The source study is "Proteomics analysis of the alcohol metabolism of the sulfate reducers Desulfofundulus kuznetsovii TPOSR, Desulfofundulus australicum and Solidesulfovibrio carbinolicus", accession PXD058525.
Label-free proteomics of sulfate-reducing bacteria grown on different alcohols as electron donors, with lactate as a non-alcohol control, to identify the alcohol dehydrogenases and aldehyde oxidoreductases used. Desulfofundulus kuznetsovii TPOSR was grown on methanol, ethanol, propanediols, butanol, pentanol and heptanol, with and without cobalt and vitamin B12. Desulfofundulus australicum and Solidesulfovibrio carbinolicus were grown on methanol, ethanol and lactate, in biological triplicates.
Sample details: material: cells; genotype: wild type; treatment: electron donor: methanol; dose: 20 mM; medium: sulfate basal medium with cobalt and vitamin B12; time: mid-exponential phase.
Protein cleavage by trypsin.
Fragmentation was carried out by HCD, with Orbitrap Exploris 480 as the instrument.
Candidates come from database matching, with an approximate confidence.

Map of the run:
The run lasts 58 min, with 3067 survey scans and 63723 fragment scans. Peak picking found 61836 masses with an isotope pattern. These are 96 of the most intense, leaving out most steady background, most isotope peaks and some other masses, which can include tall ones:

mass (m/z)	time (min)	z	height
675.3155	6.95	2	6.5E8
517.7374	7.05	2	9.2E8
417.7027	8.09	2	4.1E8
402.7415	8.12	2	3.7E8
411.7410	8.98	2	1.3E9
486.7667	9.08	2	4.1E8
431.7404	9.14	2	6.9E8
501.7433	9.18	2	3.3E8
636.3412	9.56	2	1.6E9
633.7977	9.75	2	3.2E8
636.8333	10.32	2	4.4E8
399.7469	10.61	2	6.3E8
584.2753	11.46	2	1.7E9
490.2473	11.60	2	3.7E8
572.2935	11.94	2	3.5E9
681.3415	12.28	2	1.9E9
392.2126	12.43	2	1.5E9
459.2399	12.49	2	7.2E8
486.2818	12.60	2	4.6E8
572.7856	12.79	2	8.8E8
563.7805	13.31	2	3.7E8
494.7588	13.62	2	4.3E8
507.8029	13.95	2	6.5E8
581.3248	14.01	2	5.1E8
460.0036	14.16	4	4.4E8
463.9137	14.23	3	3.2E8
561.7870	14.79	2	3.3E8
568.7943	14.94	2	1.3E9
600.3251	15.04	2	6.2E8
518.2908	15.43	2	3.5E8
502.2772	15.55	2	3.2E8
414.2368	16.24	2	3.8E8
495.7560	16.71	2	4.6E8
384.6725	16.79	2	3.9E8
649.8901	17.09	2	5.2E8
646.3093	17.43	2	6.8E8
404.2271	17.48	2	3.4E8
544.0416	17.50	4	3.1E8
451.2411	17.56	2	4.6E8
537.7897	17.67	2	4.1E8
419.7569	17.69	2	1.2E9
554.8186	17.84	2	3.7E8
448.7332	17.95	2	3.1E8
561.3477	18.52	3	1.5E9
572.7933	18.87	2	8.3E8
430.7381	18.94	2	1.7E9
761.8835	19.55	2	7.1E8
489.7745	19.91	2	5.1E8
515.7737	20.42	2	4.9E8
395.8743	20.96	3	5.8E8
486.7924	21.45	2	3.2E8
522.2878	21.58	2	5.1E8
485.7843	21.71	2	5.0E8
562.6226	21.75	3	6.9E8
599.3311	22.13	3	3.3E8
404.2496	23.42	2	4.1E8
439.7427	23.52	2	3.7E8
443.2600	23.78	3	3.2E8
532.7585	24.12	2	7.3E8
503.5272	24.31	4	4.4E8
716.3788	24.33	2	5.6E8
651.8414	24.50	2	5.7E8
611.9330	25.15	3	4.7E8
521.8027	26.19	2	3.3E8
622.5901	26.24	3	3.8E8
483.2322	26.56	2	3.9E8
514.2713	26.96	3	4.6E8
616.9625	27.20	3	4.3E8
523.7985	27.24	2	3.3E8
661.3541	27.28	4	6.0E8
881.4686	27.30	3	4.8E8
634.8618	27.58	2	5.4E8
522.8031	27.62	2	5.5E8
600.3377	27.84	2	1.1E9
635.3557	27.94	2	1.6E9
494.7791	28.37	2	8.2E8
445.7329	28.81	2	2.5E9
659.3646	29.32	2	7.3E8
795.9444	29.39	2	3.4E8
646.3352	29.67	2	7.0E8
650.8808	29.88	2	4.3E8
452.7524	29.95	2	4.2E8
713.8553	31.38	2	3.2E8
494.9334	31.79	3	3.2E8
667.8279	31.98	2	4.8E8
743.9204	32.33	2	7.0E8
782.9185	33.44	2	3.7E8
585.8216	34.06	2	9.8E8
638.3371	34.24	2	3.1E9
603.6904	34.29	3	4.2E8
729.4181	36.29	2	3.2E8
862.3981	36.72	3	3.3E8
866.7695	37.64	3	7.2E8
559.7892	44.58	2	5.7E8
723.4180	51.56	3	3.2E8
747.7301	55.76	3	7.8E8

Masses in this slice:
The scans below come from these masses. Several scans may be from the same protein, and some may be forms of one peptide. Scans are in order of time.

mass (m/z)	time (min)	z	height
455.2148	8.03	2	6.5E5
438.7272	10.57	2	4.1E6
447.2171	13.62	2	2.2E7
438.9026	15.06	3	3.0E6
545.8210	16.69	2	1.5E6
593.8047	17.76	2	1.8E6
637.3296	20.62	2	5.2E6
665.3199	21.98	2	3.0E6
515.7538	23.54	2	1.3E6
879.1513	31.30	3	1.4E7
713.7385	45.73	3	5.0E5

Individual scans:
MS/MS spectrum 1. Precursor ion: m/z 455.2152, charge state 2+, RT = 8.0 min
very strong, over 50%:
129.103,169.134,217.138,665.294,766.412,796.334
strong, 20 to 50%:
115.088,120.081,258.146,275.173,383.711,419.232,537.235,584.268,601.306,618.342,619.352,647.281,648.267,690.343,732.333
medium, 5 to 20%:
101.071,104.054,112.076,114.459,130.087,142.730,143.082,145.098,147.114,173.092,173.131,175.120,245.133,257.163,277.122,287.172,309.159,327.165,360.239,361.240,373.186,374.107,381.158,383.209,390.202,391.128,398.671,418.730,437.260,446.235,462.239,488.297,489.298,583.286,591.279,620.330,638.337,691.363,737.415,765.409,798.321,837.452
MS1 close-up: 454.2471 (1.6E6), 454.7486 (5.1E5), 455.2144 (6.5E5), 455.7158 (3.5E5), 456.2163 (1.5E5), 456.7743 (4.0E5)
Peaks accounted for: 101.071 is immonium Q | 104.054 is immonium M | 129.103 is y1-H2O | 130.087 is y1-NH3 | 147.114 is y1 | 217.138 is a2 | 245.133 is b2 | 257.163 is y2-H2O | 258.146 is y2-NH3 | 275.173 is y2 | 373.186 is b3 | 390.202 is y3 | 391.128 is internal-QM(+15.99)D | 398.671 is y6^2 | 537.235 is y4 | 647.281 is y5-H2O | 648.267 is y5-NH3 | 665.294 is y5 | 732.333 is y6-CH4SO | 796.334 is y6
ID: LMQM(+15.99)DQK - secure, 99%

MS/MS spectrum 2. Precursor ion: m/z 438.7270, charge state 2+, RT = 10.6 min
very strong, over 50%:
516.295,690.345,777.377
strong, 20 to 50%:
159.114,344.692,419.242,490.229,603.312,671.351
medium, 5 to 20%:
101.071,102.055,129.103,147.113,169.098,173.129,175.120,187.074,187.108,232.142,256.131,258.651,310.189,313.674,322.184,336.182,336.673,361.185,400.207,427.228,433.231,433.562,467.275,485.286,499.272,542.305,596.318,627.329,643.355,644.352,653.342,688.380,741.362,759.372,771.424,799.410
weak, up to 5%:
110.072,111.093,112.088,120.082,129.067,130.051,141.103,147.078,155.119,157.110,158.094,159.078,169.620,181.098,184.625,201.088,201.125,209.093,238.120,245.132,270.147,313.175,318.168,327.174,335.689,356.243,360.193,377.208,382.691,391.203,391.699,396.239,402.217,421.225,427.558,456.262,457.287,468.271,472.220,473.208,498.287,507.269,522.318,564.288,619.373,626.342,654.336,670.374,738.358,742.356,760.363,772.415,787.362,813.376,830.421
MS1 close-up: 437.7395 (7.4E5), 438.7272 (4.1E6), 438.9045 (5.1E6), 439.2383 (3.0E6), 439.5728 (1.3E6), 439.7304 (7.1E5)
Peaks accounted for: 102.055 is immonium E | 112.088 is immonium R-NH3 | 157.110 is y1-H2O | 158.094 is y1-NH3 | 159.114 is a2 | 169.098 is b2-H2O | 175.120 is y1 | 187.108 is b2 | 232.142 is y2 | 256.131 is b3-H2O | 336.673 is y6-H2O^2 | 361.185 is y3 | 472.220 is y4-H2O | 490.229 is y4 | 603.312 is y5 | 690.345 is y6 | 759.372 is y7-H2O | 777.377 is y7
ID: VSSLEEGR - secure, 99%

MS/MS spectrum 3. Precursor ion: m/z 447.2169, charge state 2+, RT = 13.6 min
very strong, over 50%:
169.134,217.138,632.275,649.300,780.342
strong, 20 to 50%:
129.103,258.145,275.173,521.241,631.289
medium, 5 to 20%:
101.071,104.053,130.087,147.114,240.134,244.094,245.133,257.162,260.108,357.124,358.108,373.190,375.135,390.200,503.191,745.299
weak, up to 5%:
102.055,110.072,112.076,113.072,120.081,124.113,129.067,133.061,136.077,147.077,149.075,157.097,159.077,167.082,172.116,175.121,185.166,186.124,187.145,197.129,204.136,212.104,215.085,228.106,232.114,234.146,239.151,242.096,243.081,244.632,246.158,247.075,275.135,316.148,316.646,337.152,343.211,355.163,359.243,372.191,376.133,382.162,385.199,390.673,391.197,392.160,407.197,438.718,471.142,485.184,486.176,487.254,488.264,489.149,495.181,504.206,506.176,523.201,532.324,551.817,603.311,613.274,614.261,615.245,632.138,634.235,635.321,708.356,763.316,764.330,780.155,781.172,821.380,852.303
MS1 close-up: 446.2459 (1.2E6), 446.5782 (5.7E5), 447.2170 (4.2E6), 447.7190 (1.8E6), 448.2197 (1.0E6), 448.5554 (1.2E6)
Compared with scan 1, this peptide measures about 16.00 Da lighter. The peaks in common include scan 1's b2, b3, y1, y2 and y3. Moved by the same mass, divided by the ion's charge: scan 1's y4 to 521.241, y5 to 649.300, y6 to 780.342, y6^2 to 390.673.
Peaks accounted for: 101.071 is immonium Q | 104.053 is immonium M | 129.103 is y1-H2O | 130.087 is y1-NH3 | 147.114 is y1 | 217.138 is a2 | 232.114 is internal-MQ-CO | 244.094 is internal-DQ | 245.133 is b2 | 247.075 is internal-MD | 257.162 is y2-H2O | 258.145 is y2-NH3 | 260.108 is internal-MQ | 275.173 is y2 | 316.148 is y5-H2O^2 | 372.191 is y3-H2O | 373.190 is b3 | 375.135 is internal-QMD | 382.162 is y6-NH3^2 | 390.200 is y3 | 390.673 is y6^2 | 503.191 is internal-QMDQ | 506.176 is internal-MQMD | 521.241 is y4 | 631.289 is y5-H2O | 632.275 is y5-NH3 | 649.300 is y5 | 763.316 is y6-NH3 | 780.342 is y6
ID: LMQMDQK - secure, 99%

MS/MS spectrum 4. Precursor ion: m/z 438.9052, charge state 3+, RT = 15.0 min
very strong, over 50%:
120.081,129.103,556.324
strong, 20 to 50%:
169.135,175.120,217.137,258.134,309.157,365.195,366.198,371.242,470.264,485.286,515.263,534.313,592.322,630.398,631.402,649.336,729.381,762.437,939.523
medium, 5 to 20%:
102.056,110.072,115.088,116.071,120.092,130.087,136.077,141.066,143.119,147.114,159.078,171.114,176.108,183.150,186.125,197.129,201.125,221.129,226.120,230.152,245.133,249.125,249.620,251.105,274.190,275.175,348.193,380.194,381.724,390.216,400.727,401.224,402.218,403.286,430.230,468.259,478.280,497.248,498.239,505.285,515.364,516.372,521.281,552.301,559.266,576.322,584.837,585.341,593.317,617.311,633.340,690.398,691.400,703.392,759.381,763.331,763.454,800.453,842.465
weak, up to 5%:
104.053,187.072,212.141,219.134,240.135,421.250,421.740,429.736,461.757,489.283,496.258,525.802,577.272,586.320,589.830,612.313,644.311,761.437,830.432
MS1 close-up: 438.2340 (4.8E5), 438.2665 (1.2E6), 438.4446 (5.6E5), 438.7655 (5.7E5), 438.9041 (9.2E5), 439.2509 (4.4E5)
Peaks accounted for: 120.081 is immonium F | 175.120 is y1 | 186.125 is y3^2 | 249.620 is b4-NH3^2 | 258.134 is b4^2 | 274.190 is y2 | 371.242 is y3 | 380.194 is b6^2 | 400.727 is y7^2 | 468.259 is y4-NH3 | 485.286 is y4 | 497.248 is b4-H2O | 498.239 is b4-NH3 | 515.263 is b4 | 556.324 is y5 | 612.313 is b5 | 703.392 is y6 | 759.381 is b6 | 800.453 is y7
ID: KRDDPFANPVR - secure, 99%

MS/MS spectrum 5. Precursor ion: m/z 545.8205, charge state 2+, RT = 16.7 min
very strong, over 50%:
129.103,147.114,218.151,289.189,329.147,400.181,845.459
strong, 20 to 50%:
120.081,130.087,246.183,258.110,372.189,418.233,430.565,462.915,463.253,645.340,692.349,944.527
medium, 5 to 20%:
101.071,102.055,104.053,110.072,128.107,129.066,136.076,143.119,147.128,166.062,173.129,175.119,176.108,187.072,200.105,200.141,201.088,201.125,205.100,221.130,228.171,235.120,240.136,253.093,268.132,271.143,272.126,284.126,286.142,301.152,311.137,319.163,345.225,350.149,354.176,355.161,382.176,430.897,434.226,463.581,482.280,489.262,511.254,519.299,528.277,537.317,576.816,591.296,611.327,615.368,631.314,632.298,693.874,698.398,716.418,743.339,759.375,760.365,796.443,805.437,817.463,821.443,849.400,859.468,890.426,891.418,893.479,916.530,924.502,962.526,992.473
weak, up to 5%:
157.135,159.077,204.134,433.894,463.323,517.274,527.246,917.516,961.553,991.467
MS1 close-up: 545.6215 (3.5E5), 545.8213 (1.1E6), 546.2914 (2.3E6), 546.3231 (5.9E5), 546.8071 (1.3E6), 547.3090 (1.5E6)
Peaks accounted for: 102.055 is immonium E | 104.053 is immonium M | 129.103 is y1-H2O | 130.087 is y1-NH3 | 147.114 is y1 | 228.171 is y2-H2O | 246.183 is y2 | 615.368 is b5 | 716.418 is b6 | 817.463 is a7 | 821.443 is y7 | 845.459 is b7 | 916.530 is a8 | 944.527 is b8
ID: LRTMITEVK - secure, 98%

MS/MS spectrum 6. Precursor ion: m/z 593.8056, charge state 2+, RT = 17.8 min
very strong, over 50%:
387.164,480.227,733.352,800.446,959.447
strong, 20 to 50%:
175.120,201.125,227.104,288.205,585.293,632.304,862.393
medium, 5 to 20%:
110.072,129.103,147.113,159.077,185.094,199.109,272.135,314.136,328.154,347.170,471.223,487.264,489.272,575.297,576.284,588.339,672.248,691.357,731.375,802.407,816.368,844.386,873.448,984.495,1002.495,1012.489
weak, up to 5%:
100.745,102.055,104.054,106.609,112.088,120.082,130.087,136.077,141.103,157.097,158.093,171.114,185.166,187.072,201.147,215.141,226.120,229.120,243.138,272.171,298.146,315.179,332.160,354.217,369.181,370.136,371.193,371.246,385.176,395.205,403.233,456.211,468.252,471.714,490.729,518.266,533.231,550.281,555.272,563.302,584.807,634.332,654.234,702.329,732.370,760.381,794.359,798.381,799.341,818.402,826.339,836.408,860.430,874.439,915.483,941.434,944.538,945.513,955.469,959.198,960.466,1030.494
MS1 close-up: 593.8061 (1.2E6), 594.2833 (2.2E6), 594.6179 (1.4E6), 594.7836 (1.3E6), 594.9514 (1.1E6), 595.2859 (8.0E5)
Compared with scan 4, this peptide measures about 128.10 Da lighter. The peaks in common include scan 4's y1, y3 and y7. Moved by the same mass: scan 4's b4 to 387.164 (b3 here).
Peaks accounted for: 112.088 is immonium R-NH3 | 120.082 is immonium F | 158.093 is y1-NH3 | 175.120 is y1 | 272.135 is b2 | 354.217 is y3-NH3 | 370.136 is b3-NH3 | 371.246 is y3 | 387.164 is b3 | 468.252 is y4-NH3 | 584.807 is prec-H2O^2 | 585.293 is prec-NH3^2 | 702.329 is b6 | 799.341 is b7-NH3 | 800.446 is y7 | 816.368 is b7 | 915.483 is y8 | 984.495 is a9 | 1012.489 is b9 | 1030.494 is y9
ID: RDDPFANPVR - secure, 99%
Another precursor seems to contribute: DIPETNDDIR/2 at m/z 594.28, with 229.120 is b2 | 288.205 is y2 | 403.233 is y3 | 632.304 is y5 | 733.352 is y6 | 862.393 is y7 | 959.447 is y8

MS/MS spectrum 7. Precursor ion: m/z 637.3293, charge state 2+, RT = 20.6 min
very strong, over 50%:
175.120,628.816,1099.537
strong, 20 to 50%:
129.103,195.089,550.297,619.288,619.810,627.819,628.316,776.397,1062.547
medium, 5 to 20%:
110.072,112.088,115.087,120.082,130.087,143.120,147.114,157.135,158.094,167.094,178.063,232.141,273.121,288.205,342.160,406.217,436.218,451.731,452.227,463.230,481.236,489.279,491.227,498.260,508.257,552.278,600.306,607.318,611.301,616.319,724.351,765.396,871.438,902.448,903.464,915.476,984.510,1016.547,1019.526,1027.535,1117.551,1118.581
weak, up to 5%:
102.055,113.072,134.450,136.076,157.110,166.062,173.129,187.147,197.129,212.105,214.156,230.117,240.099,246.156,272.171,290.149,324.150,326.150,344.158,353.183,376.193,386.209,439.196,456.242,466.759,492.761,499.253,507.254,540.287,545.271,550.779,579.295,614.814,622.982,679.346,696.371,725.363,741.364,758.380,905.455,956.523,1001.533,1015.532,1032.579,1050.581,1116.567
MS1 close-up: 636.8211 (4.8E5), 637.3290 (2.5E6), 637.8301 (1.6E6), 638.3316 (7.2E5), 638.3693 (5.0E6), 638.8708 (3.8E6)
Peaks accounted for: nothing assigned
ID: unassigned

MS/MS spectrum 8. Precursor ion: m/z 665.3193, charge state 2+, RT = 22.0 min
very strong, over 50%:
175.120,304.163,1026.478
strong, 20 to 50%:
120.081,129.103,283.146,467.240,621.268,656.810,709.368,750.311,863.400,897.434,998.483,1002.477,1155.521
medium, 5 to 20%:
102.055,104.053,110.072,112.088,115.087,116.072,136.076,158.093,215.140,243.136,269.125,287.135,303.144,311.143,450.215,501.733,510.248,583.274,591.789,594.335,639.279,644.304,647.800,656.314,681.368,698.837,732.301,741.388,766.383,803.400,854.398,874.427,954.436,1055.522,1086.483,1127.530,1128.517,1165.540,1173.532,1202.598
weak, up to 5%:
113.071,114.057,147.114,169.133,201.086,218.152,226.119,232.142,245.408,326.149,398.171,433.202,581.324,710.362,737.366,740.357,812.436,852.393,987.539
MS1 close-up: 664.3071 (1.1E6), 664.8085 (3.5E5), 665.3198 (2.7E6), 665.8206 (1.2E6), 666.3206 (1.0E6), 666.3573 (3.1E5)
Peaks accounted for: 102.055 is immonium E | 104.053 is immonium M | 112.088 is immonium R-NH3 | 120.081 is immonium F | 136.076 is immonium Y | 158.093 is y1-NH3 | 175.120 is y1 | 215.140 is internal-IE-CO | 243.136 is internal-IE | 283.146 is a2 | 287.135 is y2-NH3 | 304.163 is y2 | 311.143 is b2 | 433.202 is y3 | 450.215 is b3-NH3 | 467.240 is b3 | 501.733 is y8-NH3^2 | 510.248 is y8^2 | 583.274 is y9-NH3^2 | 591.789 is y9^2 | 621.268 is y5 | 656.314 is prec-H2O^2 | 656.810 is prec-NH3^2 | 709.368 is b5 | 732.301 is y6-H2O | 750.311 is y6 | 766.383 is b6 | 863.400 is y7 | 897.434 is b7 | 998.483 is a8 | 1002.477 is y8-NH3 | 1026.478 is b8 | 1127.530 is a9 | 1155.521 is b9 | 1165.540 is y9-NH3
ID: FYRIEGMEER - secure, 99%

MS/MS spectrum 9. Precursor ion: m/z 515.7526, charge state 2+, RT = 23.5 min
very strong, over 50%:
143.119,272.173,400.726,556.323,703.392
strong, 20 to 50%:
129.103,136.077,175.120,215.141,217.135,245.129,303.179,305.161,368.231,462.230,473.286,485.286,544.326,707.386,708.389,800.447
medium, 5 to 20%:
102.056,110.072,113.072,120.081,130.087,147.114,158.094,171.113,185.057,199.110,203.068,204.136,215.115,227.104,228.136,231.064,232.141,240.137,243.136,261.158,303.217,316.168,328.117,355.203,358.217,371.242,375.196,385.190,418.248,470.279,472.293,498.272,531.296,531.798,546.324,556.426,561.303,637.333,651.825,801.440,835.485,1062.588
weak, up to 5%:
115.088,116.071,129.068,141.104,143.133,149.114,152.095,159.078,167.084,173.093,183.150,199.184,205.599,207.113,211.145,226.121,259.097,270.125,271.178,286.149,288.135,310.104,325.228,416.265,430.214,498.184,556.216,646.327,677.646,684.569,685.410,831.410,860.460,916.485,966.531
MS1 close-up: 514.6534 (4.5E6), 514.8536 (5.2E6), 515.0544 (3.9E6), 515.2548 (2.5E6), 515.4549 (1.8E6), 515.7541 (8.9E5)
Relative to scan 6, the neutral mass is about 156.11 Da lighter. Shared peaks include scan 6's y1, y3 and y7. Shifted by that mass: that scan's b3 to 231.064 (b2 here).
Peaks accounted for: 120.081 is immonium F | 158.094 is y1-NH3 | 175.120 is y1 | 203.068 is a2 | 231.064 is b2 | 310.104 is b3-H2O | 316.168 is internal-PFA | 328.117 is b3 | 371.242 is y3 | 400.726 is y7^2 | 430.214 is internal-PFAN | 485.286 is y4 | 556.323 is y5 | 703.392 is y6 | 800.447 is y7
ID: DDPFANPVR - secure, 99%

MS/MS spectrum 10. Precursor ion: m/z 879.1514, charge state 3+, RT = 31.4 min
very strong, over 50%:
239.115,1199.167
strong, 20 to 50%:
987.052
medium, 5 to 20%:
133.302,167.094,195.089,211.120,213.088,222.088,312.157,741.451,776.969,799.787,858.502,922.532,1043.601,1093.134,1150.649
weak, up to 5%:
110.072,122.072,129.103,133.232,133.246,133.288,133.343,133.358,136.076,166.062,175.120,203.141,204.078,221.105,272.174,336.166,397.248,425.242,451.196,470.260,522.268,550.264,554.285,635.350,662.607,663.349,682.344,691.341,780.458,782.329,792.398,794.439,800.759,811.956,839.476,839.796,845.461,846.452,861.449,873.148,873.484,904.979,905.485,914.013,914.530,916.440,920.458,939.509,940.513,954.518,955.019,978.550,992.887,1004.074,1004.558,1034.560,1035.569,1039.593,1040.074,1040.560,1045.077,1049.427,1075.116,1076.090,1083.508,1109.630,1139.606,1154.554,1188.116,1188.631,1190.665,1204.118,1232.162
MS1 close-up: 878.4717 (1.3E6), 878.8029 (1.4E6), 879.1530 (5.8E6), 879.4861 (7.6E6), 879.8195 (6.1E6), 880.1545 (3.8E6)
Peaks accounted for: nothing assigned
ID: none found

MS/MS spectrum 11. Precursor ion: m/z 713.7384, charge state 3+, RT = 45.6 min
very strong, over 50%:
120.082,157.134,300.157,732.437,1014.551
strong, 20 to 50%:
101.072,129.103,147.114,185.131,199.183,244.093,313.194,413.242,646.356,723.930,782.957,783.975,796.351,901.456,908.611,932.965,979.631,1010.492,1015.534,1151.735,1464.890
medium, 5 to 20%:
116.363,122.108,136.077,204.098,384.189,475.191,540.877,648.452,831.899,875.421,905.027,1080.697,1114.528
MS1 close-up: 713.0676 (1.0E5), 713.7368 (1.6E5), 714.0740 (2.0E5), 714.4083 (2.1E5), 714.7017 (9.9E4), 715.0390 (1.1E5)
Peaks accounted for: 101.072 is immonium Q | 120.082 is immonium F | 129.103 is y1-H2O | 147.114 is y1 | 157.134 is a2 | 185.131 is b2 | 313.194 is b3 | 384.189 is internal-PSQA | 648.452 is y5 | 723.930 is y13-NH3^2 | 732.437 is y13^2 | 782.957 is y14^2 | 905.027 is y16-H2O^2 | 908.611 is y7 | 979.631 is y8 | 1080.697 is y9 | 1151.735 is y10
ID: AIQDFTPSQATAFIFLLKK - secure, 99%

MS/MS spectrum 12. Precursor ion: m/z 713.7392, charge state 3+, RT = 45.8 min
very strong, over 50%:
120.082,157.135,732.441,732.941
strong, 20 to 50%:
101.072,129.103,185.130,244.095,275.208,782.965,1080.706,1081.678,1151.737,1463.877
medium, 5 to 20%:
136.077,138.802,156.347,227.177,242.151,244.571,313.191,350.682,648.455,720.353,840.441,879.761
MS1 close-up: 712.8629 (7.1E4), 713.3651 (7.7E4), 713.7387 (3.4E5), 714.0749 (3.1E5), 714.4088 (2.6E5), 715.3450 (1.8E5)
Same precursor as scan 11 and at about the same time. Shared peaks include scan 11's b2, b3, y5, y9, y10, y13^2 and y14^2.
Peaks accounted for: 101.072 is immonium Q | 120.082 is immonium F | 129.103 is y1-H2O | 157.135 is a2 | 185.130 is b2 | 227.177 is internal-LL | 242.151 is internal-IQ | 244.095 is internal-QD | 275.208 is y2 | 313.191 is b3 | 648.455 is y5 | 732.441 is y13^2 | 732.941 is y13^2+i | 782.965 is y14^2 | 1080.706 is y9 | 1151.737 is y10 | 1463.877 is y13
ID: AIQDFTPSQATAFIFLLKK - probable, 90%

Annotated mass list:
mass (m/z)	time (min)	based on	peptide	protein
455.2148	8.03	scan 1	LMQM(+15.99)DQK	Transcriptional regulator (A0A4P6HPC4)
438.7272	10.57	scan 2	VSSLEEGR	Transcriptional regulator (A0A4P6HPC4)
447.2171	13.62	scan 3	LMQMDQK	Transcriptional regulator (A0A4P6HPC4)
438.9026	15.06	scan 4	KRDDPFANPVR	RsbT co-antagonist protein RsbRD N-terminal domain-containing protein (A0A4P6HQQ5)
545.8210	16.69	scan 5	LRTMITEVK	Transcriptional regulator (A0A4P6HPC4)
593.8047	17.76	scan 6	RDDPFANPVR	RsbT co-antagonist protein RsbRD N-terminal domain-containing protein (A0A4P6HQQ5)
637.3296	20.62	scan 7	unassigned	-
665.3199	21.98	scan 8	FYRIEGMEER	Transcriptional regulator (A0A4P6HPC4)
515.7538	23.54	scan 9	DDPFANPVR	RsbT co-antagonist protein RsbRD N-terminal domain-containing protein (A0A4P6HQQ5)
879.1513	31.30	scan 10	unassigned	-
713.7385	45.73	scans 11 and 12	AIQDFTPSQATAFIFLLKK	RsbT co-antagonist protein RsbRD N-terminal domain-containing protein (A0A4P6HQQ5)

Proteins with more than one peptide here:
- Scans 1, 2, 3, 5 and 8: 4 peptides of Transcriptional regulator (C3Y92_15755, A0A4P6HPC4, Solidesulfovibrio carbinolicus). These scans cover residues 13-21, 44-60 and 93-100 of its 106 residues.
- Scans 4, 6, 9, 11 and 12: 4 peptides of RsbT co-antagonist protein RsbRD N-terminal domain-containing protein (C3Y92_18530, A0A4P6HQQ5, Solidesulfovibrio carbinolicus). These scans cover residues 37-47 and 85-103 of its 180 residues.